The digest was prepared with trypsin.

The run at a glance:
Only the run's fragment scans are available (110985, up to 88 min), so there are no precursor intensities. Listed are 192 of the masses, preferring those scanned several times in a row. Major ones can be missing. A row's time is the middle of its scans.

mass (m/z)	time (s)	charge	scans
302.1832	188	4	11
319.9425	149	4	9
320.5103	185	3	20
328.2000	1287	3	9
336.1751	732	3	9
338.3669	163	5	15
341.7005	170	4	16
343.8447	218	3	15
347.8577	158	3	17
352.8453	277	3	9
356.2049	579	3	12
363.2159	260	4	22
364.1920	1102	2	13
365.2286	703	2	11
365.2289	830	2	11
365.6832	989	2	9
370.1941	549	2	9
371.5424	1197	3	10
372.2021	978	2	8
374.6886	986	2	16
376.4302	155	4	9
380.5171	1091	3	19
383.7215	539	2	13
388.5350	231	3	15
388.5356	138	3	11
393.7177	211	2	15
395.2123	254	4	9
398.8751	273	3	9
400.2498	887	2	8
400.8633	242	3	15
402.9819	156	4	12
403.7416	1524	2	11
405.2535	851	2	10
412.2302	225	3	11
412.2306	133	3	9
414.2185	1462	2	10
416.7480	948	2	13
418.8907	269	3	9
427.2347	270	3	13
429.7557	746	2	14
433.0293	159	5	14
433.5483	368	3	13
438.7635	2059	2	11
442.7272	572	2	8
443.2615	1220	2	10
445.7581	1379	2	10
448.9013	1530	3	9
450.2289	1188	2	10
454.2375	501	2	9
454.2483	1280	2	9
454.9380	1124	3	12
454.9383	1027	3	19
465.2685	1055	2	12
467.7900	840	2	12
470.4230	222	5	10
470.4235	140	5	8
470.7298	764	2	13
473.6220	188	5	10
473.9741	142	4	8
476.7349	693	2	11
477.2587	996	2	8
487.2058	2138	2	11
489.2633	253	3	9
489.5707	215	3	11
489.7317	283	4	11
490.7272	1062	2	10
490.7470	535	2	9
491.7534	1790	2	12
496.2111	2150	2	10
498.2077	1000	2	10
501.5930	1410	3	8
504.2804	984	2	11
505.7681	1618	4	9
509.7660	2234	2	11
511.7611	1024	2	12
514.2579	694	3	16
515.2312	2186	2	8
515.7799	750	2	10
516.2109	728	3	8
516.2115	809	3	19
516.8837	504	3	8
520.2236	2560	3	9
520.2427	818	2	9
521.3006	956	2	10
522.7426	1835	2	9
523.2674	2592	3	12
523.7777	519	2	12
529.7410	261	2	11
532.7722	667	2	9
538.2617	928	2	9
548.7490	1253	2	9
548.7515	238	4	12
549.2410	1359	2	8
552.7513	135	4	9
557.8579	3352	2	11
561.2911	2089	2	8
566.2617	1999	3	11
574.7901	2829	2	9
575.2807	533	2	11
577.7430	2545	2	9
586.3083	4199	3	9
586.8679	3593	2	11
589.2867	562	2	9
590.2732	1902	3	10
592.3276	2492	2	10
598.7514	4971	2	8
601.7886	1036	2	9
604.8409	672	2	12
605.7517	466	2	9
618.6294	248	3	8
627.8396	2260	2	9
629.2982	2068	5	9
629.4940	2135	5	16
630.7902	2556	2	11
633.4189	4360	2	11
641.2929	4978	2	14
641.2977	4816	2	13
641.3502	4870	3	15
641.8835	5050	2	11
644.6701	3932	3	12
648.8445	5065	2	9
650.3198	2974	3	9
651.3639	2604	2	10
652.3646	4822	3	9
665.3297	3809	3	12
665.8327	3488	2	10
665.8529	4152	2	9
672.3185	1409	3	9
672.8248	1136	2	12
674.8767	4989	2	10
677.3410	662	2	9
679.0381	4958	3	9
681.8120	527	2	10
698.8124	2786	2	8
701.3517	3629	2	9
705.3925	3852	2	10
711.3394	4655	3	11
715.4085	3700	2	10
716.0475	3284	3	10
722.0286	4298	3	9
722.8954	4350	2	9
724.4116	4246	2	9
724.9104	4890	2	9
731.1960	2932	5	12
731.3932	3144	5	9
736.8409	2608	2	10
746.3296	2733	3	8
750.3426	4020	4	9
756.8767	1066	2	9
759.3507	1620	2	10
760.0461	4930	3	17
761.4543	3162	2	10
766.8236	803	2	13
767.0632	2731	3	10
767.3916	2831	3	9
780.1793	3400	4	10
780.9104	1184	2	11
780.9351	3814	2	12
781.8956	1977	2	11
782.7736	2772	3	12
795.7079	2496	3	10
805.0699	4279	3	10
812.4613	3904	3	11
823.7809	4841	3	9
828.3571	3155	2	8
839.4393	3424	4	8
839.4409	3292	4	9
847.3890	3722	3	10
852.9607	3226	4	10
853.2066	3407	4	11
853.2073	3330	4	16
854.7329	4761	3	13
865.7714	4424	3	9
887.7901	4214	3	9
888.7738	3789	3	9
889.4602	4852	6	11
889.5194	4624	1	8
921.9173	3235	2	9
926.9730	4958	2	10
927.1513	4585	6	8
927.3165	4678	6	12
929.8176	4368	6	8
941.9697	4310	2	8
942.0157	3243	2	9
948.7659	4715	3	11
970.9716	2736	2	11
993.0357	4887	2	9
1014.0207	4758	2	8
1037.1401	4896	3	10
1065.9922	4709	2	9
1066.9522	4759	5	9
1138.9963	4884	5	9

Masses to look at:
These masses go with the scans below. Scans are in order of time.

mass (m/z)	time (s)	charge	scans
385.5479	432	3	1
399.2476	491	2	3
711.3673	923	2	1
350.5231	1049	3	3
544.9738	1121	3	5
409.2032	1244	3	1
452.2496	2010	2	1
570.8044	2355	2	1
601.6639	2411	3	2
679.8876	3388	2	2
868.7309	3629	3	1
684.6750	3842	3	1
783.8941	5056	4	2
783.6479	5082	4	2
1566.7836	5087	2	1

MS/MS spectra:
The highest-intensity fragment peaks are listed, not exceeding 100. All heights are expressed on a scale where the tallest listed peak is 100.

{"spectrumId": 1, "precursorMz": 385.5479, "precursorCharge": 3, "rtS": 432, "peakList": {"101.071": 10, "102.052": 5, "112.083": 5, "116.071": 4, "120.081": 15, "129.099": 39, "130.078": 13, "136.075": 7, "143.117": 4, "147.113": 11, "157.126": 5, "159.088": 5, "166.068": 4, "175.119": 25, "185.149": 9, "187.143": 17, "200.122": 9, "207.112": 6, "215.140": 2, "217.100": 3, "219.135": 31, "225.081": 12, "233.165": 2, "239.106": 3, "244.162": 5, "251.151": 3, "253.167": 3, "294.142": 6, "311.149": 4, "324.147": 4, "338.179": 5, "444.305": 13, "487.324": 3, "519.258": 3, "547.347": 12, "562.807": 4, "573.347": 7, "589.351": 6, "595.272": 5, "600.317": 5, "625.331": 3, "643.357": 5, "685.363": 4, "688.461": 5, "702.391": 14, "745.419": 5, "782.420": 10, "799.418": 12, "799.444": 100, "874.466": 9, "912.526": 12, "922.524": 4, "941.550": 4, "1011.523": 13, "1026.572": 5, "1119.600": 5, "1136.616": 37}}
Proposed sequence: QNIPEELRR
Confidence: 99%
Also possible: -
Fragment ions: 175.119 y(1); 444.305 y(3); 573.347 y(4); 702.391 y(5); 799.444 y(6); 912.526 y(7); 1026.572 y(8); 685.363 y(5)-NH3; 782.420 y(6)-NH3; 338.179 b(3)-H2O; 101.071 a(1); 625.331 internal-PEELR

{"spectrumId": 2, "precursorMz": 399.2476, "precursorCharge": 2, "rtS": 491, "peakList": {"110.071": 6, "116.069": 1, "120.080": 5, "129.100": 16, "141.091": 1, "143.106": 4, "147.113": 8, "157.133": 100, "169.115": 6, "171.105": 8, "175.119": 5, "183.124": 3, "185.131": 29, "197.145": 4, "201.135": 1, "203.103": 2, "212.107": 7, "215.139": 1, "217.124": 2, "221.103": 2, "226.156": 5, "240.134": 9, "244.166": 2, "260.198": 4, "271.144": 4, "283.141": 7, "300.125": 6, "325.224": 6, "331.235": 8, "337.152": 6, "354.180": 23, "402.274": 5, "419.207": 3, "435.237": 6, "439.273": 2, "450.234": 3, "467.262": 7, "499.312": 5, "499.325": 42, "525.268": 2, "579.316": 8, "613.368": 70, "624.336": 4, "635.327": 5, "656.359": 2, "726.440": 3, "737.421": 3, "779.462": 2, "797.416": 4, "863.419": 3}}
Proposed sequence: AINPAAIK
Confidence: 99%
Also possible: -
Fragment ions: 147.113 y(1); 260.198 y(2); 331.235 y(3); 402.274 y(4); 499.325 y(5); 613.368 y(6); 185.131 b(2); 467.262 b(5); 450.234 b(5)-NH3; 157.133 a(2); 240.134 internal-PAA; 283.141 internal-NPA; 354.180 internal-NPAA

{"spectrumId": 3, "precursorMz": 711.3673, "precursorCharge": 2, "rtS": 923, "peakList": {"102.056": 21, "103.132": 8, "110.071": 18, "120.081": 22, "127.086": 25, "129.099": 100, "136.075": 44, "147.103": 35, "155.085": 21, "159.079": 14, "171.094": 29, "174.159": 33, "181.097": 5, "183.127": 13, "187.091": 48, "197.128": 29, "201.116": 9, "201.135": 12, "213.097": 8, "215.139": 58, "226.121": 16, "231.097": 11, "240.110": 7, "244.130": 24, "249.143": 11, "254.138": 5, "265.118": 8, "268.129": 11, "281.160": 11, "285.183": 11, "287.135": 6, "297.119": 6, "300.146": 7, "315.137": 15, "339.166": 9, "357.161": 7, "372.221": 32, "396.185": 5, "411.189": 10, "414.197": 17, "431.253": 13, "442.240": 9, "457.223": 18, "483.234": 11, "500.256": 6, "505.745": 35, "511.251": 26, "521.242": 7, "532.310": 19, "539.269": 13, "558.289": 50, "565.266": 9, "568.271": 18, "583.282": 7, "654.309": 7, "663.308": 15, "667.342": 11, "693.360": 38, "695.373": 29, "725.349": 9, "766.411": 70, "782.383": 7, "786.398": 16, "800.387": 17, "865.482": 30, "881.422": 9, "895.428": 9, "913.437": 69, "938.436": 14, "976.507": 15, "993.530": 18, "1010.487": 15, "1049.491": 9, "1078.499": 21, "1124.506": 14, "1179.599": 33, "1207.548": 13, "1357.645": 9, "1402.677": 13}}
Proposed sequence: EIGEQVAYTGQVK
Confidence: 99%
Also possible: -
Fragment ions: 532.310 y(5); 695.373 y(6); 766.411 y(7); 865.482 y(8); 993.530 y(9); 1179.599 y(11); 976.507 y(9)-NH3; 411.189 b(4)-H2O; 102.056 a(1); 215.139 a(2); 287.135 internal-TGQ; 414.197 internal-GEQV; 136.075 imm Y

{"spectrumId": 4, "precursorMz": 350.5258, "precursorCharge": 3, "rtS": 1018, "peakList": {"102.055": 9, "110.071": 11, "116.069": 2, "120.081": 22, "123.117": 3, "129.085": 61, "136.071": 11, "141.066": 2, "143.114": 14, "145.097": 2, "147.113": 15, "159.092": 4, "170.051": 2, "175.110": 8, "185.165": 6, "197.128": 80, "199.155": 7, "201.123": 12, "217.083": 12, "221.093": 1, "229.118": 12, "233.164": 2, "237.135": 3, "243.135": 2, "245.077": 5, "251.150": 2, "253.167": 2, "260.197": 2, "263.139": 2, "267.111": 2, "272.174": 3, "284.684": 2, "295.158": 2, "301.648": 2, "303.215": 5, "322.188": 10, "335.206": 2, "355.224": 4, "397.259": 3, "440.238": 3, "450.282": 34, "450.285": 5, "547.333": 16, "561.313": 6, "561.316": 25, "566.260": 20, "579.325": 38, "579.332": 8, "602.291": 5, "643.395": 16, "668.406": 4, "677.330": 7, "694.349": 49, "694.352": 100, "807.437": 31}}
Proposed sequence: EIIDEFRK
Confidence: 99%
Also possible: -
Fragment ions: 147.113 y(1); 303.215 y(2); 450.282 y(3); 579.325 y(4); 694.352 y(5); 807.437 y(6); 243.135 b(2); 561.313 y(4)-H2O; 677.330 y(5)-NH3; 102.055 a(1); 120.081 imm F

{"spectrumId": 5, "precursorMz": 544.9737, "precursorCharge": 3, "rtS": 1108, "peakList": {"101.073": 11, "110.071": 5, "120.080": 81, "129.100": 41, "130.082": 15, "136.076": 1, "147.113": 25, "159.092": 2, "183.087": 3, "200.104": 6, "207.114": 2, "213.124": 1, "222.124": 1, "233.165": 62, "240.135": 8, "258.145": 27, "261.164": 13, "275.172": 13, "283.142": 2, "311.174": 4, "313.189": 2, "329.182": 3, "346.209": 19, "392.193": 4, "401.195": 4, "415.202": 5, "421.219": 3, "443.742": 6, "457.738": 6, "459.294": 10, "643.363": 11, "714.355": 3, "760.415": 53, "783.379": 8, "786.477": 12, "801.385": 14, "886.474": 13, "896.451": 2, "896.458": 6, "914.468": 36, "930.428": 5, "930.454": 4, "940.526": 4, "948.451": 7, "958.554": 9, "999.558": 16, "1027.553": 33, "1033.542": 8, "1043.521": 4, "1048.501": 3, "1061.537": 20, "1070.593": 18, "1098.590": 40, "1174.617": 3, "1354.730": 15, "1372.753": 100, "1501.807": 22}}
Proposed sequence: IFSGNRPTTSILAQK
Confidence: 99%
Also possible: -
Fragment ions: 147.113 y(1); 275.172 y(2); 346.209 y(3); 459.294 y(4); 958.554 y(9); 643.363 y(12) 2+; 1372.753 y(13); 760.415 y(14) 2+; 261.164 b(2); 1061.537 b(10); 1174.617 b(11); 258.145 y(2)-NH3; 329.182 y(3)-NH3; 1354.730 y(13)-H2O; 1501.807 y(14)-H2O; 1043.521 b(10)-H2O; 233.165 a(2); 1033.542 a(10); 200.104 internal-AQ; 313.189 internal-LAQ; 415.202 internal-SGNR; 120.080 imm F

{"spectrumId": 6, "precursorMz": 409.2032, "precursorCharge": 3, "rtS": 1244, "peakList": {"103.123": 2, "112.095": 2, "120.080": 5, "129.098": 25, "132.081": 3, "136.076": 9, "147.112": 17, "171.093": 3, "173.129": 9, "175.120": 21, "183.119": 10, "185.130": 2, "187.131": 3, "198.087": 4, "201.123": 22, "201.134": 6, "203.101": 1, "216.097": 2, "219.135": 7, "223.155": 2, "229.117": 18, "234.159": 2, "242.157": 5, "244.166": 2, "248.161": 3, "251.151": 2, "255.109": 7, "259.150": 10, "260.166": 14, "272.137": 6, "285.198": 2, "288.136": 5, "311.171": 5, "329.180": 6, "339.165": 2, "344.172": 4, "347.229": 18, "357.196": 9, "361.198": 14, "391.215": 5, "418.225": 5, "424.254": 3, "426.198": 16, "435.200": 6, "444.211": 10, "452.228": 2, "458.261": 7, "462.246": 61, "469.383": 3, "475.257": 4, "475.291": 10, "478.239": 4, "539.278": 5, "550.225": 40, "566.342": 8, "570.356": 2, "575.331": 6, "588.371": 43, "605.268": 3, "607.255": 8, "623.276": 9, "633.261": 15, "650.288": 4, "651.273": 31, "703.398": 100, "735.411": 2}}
Proposed sequence: DRYDTITWR
Confidence: 99%
Also possible: -
Fragment ions: 175.120 y(1); 361.198 y(2); 462.246 y(3); 575.331 y(4); 272.137 b(2); 435.200 b(3); 550.225 b(4); 651.273 b(5); 344.172 y(2)-NH3; 255.109 b(2)-NH3; 633.261 b(5)-H2O; 623.276 a(5); 136.076 imm Y

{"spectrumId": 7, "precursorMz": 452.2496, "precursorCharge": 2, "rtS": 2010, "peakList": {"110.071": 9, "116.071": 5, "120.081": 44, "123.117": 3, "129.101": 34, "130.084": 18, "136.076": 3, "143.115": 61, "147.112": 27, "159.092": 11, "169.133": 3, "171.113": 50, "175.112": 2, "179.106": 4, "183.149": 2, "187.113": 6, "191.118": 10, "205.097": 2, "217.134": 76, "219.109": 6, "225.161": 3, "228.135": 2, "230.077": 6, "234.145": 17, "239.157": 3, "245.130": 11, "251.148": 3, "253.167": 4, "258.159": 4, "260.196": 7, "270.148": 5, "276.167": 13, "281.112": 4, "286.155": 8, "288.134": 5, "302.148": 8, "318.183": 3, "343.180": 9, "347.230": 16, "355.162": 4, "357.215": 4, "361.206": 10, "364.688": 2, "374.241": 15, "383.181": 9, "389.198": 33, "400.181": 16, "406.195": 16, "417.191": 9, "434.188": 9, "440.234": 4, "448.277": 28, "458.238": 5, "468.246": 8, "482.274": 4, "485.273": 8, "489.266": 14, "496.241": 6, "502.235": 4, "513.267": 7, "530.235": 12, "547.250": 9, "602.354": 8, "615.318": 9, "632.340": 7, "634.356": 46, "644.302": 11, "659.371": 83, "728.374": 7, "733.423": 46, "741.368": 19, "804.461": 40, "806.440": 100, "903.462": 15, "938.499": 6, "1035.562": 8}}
Proposed sequence: PFGLDNIK
Confidence: 99%
Also possible: -
Fragment ions: 147.112 y(1); 260.196 y(2); 374.241 y(3); 489.266 y(4); 602.354 y(5); 659.371 y(6); 806.440 y(7); 245.130 b(2); 302.148 b(3); 644.302 b(6); 129.101 y(1)-H2O; 357.215 y(3)-NH3; 217.134 a(2); 318.183 internal-FGL; 400.181 internal-GLDN; 120.081 imm F

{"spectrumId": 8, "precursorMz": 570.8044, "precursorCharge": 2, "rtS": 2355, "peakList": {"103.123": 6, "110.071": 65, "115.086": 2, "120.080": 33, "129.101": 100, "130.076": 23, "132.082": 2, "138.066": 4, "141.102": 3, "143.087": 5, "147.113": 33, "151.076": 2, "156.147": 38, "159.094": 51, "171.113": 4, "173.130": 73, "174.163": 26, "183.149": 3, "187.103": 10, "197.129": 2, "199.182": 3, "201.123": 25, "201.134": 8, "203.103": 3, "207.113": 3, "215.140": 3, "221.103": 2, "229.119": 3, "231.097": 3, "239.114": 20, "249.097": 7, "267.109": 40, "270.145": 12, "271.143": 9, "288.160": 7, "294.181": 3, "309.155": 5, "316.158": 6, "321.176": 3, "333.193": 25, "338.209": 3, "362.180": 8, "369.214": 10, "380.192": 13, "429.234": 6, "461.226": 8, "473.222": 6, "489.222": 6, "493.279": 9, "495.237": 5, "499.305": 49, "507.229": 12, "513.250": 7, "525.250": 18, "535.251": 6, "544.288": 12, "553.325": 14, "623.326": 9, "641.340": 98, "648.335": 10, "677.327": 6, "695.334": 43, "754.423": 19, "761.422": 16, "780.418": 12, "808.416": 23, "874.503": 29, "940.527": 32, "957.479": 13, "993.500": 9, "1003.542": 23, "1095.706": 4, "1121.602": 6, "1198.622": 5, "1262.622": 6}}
Proposed sequence: HEILSDLWK
Confidence: 99%
Also possible: -
Fragment ions: 147.113 y(1); 333.193 y(2); 648.335 y(5); 761.422 y(6); 874.503 y(7); 1003.542 y(8); 267.109 b(2); 380.192 b(3); 493.279 b(4); 695.334 b(6); 808.416 b(7); 129.101 y(1)-H2O; 316.158 y(5)-NH3 2+; 249.097 b(2)-H2O; 362.180 b(3)-H2O; 677.327 b(6)-H2O; 239.114 a(2); 429.234 internal-ILSD; 110.071 imm H; 159.094 imm W
Probable co-eluting peptide: TVSVLPPNWK (2+), giving 201.123 b(2); 544.288 y(4); 641.340 y(5); 754.423 y(6); 940.527 y(8)

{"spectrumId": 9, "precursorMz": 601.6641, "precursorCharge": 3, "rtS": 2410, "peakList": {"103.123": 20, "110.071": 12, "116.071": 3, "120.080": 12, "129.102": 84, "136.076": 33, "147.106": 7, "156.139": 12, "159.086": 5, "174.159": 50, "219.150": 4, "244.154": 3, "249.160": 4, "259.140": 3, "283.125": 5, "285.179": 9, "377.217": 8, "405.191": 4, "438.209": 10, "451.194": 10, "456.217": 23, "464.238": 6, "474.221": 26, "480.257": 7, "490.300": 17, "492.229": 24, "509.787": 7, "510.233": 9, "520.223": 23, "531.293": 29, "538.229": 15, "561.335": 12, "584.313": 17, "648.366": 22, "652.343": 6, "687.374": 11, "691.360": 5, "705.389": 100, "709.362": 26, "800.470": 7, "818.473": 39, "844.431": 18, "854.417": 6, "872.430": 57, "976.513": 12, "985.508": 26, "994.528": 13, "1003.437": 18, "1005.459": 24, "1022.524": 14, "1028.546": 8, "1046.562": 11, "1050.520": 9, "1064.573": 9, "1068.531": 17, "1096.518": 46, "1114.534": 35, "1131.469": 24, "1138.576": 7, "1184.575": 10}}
Proposed sequence: GVVHSTAGYLLGSALTTR
Confidence: 99%
Also possible: -
Fragment ions: 377.217 y(3); 490.300 y(4); 561.335 y(5); 648.366 y(6); 705.389 y(7); 818.473 y(8); 480.257 b(5); 652.343 b(7); 709.362 b(8); 872.430 b(9); 985.508 b(10); 259.140 y(2)-NH3; 687.374 y(7)-H2O; 800.470 y(8)-H2O; 691.360 b(8)-H2O; 854.417 b(9)-H2O; 129.102 a(2); 844.431 a(9); 110.071 imm H; 136.076 imm Y

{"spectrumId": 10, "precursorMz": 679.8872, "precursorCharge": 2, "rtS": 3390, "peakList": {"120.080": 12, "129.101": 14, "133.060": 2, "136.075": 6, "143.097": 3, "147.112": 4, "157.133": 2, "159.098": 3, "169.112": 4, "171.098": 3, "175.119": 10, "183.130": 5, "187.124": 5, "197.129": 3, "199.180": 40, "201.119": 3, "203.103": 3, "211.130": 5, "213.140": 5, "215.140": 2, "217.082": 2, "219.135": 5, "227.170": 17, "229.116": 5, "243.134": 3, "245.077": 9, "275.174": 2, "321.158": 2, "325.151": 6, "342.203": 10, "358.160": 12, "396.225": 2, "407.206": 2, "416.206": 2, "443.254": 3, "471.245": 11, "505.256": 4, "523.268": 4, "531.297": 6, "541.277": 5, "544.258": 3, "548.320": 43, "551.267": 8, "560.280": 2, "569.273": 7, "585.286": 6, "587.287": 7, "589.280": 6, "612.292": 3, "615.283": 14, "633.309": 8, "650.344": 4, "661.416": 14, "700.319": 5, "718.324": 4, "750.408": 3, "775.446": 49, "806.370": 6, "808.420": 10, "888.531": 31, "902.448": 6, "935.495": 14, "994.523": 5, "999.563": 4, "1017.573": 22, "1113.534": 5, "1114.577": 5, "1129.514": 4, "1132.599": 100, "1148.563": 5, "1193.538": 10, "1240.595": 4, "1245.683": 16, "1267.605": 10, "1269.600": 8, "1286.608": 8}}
Proposed sequence: ILDELNLPLYR
Confidence: 99%
Also possible: -
Fragment ions: 175.119 y(1); 548.320 y(4); 775.446 y(6); 888.531 y(7); 1017.573 y(8); 1132.599 y(9); 1245.683 y(10); 342.203 b(3); 471.245 b(4); 321.158 y(2)-NH3; 531.297 y(4)-NH3; 999.563 y(8)-H2O; 199.180 a(2); 215.140 internal-EL-CO; 217.082 internal-DE-CO; 229.116 internal-LD; 243.134 internal-EL; 245.077 internal-DE; 358.160 internal-LDE; 136.075 imm Y

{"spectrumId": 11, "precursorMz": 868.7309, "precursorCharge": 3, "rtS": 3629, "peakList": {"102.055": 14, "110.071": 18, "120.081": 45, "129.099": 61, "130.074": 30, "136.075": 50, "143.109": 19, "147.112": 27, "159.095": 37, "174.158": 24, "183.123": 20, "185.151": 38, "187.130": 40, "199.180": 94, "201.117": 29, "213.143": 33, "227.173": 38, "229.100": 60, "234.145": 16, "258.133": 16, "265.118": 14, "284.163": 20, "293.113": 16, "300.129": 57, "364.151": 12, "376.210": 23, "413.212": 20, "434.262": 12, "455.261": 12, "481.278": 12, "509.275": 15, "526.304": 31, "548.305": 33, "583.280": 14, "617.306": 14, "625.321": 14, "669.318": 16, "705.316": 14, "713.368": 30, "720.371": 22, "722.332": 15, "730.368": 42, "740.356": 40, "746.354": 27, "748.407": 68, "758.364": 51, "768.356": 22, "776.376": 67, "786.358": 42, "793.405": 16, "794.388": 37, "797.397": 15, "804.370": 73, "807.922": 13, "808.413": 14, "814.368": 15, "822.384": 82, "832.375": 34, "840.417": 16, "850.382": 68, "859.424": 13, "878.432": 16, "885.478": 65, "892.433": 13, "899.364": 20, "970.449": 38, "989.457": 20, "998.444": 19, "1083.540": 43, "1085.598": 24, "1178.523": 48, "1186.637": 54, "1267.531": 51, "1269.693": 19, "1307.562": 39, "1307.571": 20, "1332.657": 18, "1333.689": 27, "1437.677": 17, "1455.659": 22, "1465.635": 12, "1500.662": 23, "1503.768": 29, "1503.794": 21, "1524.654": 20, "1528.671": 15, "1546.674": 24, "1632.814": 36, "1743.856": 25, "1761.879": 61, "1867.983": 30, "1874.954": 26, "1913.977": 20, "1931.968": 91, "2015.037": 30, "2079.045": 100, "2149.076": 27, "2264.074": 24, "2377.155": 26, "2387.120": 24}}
Proposed sequence: YEAYGWEVLSVEN[Deamidated]GNDDLDSISK
Confidence: 75%
Also possible: YEAYGWEVLSVENGN[Deamidated]DDLDSISK (confidence 15%)
Fragment ions, taking the likeliest candidate: 147.112 y(1); 234.145 y(2); 434.262 y(4); 892.433 y(8); 1178.523 y(11); 1307.562 y(12); 814.368 y(22) 3+; 293.113 b(2); 364.151 b(3); 899.364 b(7); 998.444 b(8); 989.457 y(9)-NH3; 1524.654 b(13)-NH3; 265.118 a(2); 102.055 imm E; 136.075 imm Y

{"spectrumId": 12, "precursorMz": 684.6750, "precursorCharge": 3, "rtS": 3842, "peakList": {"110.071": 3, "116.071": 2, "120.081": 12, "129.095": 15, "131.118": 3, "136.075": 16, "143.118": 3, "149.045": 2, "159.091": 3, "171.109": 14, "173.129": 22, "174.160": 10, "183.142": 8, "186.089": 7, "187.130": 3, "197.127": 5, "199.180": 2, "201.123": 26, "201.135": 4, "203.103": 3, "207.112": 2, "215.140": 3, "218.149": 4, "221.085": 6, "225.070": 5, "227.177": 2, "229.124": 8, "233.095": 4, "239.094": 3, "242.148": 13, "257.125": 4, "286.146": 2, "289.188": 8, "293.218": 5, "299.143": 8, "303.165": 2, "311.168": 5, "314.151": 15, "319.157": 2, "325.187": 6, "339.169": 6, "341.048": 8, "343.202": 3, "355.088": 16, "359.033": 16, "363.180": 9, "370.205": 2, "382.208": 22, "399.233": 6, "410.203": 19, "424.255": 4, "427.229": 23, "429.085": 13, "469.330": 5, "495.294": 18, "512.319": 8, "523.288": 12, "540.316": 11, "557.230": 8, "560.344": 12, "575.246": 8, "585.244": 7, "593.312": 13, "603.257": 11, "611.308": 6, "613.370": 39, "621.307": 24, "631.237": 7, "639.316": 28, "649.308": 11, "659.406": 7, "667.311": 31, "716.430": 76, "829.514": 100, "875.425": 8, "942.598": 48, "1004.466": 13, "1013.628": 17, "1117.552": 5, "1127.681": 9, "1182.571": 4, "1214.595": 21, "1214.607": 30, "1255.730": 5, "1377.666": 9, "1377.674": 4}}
Proposed sequence: SLLQTMYPIEFIHDGMR isolated at M+1
Confidence: 85%
Also possible: -
Fragment ions: 363.180 y(3); 875.425 y(7); 1004.466 y(8); 1117.552 y(9); 1214.595 y(10); 1377.666 y(11); 201.123 b(2); 424.255 b(4)-H2O; 173.129 a(2); 110.071 imm H; 120.081 imm F; 136.075 imm Y

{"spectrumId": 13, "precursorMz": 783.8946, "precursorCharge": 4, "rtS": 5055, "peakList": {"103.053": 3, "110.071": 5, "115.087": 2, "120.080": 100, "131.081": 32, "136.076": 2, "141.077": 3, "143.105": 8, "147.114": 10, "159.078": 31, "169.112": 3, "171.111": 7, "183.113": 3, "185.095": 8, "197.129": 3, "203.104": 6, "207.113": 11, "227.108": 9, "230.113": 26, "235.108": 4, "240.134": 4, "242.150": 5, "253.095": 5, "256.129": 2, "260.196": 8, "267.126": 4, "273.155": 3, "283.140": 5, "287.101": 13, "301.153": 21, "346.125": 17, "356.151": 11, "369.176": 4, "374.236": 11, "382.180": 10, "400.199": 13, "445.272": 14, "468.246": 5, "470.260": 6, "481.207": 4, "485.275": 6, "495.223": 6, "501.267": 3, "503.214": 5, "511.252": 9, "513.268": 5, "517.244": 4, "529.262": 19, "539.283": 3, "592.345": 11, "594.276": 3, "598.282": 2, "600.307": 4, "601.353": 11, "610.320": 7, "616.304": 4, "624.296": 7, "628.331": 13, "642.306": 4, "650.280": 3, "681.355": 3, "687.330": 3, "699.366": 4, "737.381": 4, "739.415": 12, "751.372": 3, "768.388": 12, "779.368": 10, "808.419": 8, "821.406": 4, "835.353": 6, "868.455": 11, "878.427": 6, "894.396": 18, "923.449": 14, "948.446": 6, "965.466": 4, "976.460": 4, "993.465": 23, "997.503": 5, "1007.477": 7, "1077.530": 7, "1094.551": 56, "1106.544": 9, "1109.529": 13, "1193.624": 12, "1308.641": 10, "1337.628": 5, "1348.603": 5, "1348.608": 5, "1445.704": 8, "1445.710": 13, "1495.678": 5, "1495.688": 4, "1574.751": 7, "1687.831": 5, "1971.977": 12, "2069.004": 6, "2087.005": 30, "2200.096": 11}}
Proposed sequence: SAAAVEVASFLN[Deamidated]GNIIEHDVPEEFFANLK
Confidence: 90%
Also possible: -
Fragment ions: 147.114 y(1); 260.196 y(2); 374.236 y(3); 445.272 y(4); 592.345 y(5); 739.415 y(6); 868.455 y(7); 997.503 y(8); 1094.551 y(9); 1193.624 y(10); 1308.641 y(11); 1445.704 y(12); 1574.751 y(13); 1971.977 y(17); 2087.005 y(18); 2200.096 y(19); 159.078 b(2); 230.113 b(3); 301.153 b(4); 529.262 b(6); 628.331 b(7); 699.366 b(8); 1445.710 b(15); 1687.831 b(17); 1077.530 y(9)-NH3; 779.368 y(13)-NH3 2+; 2069.004 y(18)-H2O; 283.140 b(4)-H2O; 511.252 b(6)-H2O; 610.320 b(7)-H2O; 681.355 b(8)-H2O; 768.388 b(9)-H2O; 131.081 a(2); 273.155 a(4); 501.267 a(6); 171.111 internal-AV; 197.129 internal-VP; 207.113 internal-SF-CO; 235.108 internal-SF; 242.150 internal-AAV; 253.095 internal-HD; 470.260 internal-NIIE; 481.207 internal-EHDV; 495.223 internal-IEHD; 503.214 internal-PEEF; 650.280 internal-PEEFF; 110.071 imm H; 120.080 imm F

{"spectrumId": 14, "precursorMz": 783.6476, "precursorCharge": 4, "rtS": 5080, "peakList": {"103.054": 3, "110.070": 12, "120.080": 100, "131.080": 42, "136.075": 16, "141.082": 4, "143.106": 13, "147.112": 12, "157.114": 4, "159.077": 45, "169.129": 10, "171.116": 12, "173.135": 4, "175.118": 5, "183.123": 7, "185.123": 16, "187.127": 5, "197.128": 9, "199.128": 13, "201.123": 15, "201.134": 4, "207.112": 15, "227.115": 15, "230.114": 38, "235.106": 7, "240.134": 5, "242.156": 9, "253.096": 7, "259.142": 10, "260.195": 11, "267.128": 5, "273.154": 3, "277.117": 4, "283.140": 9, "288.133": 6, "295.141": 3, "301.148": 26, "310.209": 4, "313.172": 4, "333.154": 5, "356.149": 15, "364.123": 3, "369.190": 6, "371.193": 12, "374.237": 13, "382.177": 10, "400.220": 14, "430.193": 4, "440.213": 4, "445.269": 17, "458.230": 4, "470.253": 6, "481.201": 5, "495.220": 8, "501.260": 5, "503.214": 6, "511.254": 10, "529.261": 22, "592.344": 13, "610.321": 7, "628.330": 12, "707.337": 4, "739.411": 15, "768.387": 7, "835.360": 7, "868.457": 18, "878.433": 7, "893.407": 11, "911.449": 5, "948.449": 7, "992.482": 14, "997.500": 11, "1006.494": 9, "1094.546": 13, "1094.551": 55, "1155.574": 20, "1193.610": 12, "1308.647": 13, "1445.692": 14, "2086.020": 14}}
Compared with scan 13, this peptide measures about 0.99 Da lighter. The peaks in common include scan 13's y(5), y(6), y(7), y(8), y(9), y(10), y(11) and y(12). Moved by the same mass: scan 13's y(18) to 2086.020.
Proposed sequence: SAAAVEVASFLNGNIIEHDVPEEFFANLK
Confidence: 99%
Also possible: -
Fragment ions: 147.112 y(1); 260.195 y(2); 374.237 y(3); 445.269 y(4); 592.344 y(5); 739.411 y(6); 868.457 y(7); 997.500 y(8); 1094.551 y(9); 1193.610 y(10); 1308.647 y(11); 1445.692 y(12); 2086.020 y(18); 911.449 y(24) 3+; 159.077 b(2); 230.114 b(3); 301.148 b(4); 400.220 b(5); 529.261 b(6); 628.330 b(7); 283.140 b(4)-H2O; 511.254 b(6)-H2O; 610.321 b(7)-H2O; 768.387 b(9)-H2O; 131.080 a(2); 273.154 a(4); 197.128 internal-VP; 207.112 internal-SF-CO; 235.106 internal-SF; 277.117 internal-EF; 295.141 internal-FF; 333.154 internal-FAN; 371.193 internal-AAVE; 481.201 internal-EHDV; 495.220 internal-IEHD; 503.214 internal-PEEF; 110.070 imm H; 120.080 imm F

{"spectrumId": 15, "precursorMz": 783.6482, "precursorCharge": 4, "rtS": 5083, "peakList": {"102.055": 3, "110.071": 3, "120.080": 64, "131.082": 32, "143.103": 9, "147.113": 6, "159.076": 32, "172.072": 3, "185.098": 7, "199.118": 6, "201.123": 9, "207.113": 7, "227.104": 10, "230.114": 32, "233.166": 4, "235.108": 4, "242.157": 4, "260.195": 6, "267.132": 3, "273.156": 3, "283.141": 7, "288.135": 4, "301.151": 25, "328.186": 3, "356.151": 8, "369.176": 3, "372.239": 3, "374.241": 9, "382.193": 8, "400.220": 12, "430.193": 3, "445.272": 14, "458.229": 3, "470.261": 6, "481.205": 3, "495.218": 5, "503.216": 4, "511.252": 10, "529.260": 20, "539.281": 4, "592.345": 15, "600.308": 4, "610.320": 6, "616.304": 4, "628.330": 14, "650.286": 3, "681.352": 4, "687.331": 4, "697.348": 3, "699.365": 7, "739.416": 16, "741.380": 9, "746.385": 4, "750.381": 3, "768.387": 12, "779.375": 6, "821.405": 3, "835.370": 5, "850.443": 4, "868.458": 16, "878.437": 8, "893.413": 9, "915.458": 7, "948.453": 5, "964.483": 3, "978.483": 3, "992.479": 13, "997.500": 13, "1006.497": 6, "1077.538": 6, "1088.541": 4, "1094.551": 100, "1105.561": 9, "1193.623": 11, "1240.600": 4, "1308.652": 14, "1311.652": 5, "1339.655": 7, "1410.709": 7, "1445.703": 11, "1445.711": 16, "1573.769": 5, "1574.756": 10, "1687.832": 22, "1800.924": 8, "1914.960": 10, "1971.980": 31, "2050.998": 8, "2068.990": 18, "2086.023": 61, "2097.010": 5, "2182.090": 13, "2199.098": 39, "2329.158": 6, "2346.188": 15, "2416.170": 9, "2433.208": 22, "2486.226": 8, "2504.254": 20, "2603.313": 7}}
The same precursor as scan 14 and at about the same time. Shared peaks include that scan's y(6), y(7), y(8), y(9), y(10), y(11), y(12) and y(18).
Proposed sequence: SAAAVEVASFLNGNIIEHDVPEEFFANLK
Confidence: 99%
Also possible: -
Fragment ions: 147.113 y(1); 260.195 y(2); 374.241 y(3); 445.272 y(4); 592.345 y(5); 739.416 y(6); 868.458 y(7); 997.500 y(8); 1094.551 y(9); 1193.623 y(10); 1308.652 y(11); 1445.703 y(12); 1574.756 y(13); 1687.832 y(14); 1800.924 y(15); 1914.960 y(16); 1971.980 y(17); 2086.023 y(18); 2199.098 y(19); 2346.188 y(20); 2433.208 y(21); 2504.254 y(22); 2603.313 y(23); 159.076 b(2); 230.114 b(3); 301.151 b(4); 400.220 b(5); 529.260 b(6); 628.330 b(7); 699.365 b(8); 850.443 y(7)-H2O; 1077.538 y(9)-NH3; 2068.990 y(18)-NH3; 2182.090 y(19)-NH3; 2329.158 y(20)-NH3; 2416.170 y(21)-NH3; 2486.226 y(22)-H2O; 283.141 b(4)-H2O; 511.252 b(6)-H2O; 610.320 b(7)-H2O; 681.352 b(8)-H2O; 768.387 b(9)-H2O; 915.458 b(10)-H2O; 131.082 a(2); 273.156 a(4); 172.072 internal-NG; 207.113 internal-SF-CO; 227.104 internal-PE; 235.108 internal-SF; 328.186 internal-VEV; 470.261 internal-NIIE; 481.205 internal-EHDV; 495.218 internal-IEHD; 503.216 internal-PEEF; 650.286 internal-PEEFF; 102.055 imm E; 110.071 imm H; 120.080 imm F

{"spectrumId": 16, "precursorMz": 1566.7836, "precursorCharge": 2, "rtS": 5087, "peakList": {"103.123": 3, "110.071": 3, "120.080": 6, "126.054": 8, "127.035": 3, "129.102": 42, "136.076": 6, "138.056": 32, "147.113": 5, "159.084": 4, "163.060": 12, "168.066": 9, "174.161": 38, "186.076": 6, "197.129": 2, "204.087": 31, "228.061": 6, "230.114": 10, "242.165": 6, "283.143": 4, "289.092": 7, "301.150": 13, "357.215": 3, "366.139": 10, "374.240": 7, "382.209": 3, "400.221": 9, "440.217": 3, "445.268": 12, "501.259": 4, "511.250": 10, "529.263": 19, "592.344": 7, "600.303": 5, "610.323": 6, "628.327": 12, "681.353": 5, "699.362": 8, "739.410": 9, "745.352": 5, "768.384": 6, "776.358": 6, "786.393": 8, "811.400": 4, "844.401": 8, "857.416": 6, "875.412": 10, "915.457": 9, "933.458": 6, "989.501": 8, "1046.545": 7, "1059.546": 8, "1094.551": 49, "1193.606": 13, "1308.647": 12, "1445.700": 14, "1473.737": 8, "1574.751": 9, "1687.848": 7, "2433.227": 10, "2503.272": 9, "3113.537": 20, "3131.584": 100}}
Proposed sequence: SAAAVEVASFLNGNIIEHDVPEEFFANLK isolated at M+1
Confidence: 65%
Also possible: SAAAVEVASFLN[Deamidated]GNIIEHDVPEEFFANLK (confidence 25%); SAAAVEVASFLNGN[Deamidated]IIEHDVPEEFFANLK (confidence 5%)
The extra dalton could be deamidation or an isotope peak.
Fragment ions, taking the likeliest candidate: 147.113 y(1); 374.240 y(3); 445.268 y(4); 592.344 y(5); 739.410 y(6); 1094.551 y(9); 1193.606 y(10); 1308.647 y(11); 1445.700 y(12); 1574.751 y(13); 1687.848 y(14); 2433.227 y(21); 230.114 b(3); 301.150 b(4); 400.221 b(5); 529.263 b(6); 628.327 b(7); 699.362 b(8); 786.393 b(9); 933.458 b(10); 1046.545 b(11); 129.102 y(1)-H2O; 357.215 y(3)-NH3; 283.143 b(4)-H2O; 382.209 b(5)-H2O; 511.250 b(6)-H2O; 610.323 b(7)-H2O; 681.353 b(8)-H2O; 768.384 b(9)-H2O; 915.457 b(10)-H2O; 1059.546 b(21)-NH3 2+; 3131.584 prec; 197.129 internal-VP; 110.071 imm H; 120.080 imm F

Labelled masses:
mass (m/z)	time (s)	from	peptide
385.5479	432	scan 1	QNIPEELRR
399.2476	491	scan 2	AINPAAIK
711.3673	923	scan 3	EIGEQVAYTGQVK
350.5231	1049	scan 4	EIIDEFRK
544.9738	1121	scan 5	IFSGNRPTTSILAQK
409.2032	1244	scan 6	DRYDTITWR
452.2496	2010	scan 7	PFGLDNIK
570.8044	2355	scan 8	HEILSDLWK
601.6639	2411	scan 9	GVVHSTAGYLLGSALTTR
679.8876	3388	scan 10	ILDELNLPLYR
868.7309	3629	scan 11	YEAYGWEVLSVEN[Deamidated]GNDDLDSISK (uncertain)
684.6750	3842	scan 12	SLLQTMYPIEFIHDGMR isolated at M+1
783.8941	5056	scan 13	SAAAVEVASFLN[Deamidated]GNIIEHDVPEEFFANLK
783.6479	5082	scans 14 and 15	SAAAVEVASFLNGNIIEHDVPEEFFANLK
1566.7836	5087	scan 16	SAAAVEVASFLNGNIIEHDVPEEFFANLK isolated at M+1 (uncertain)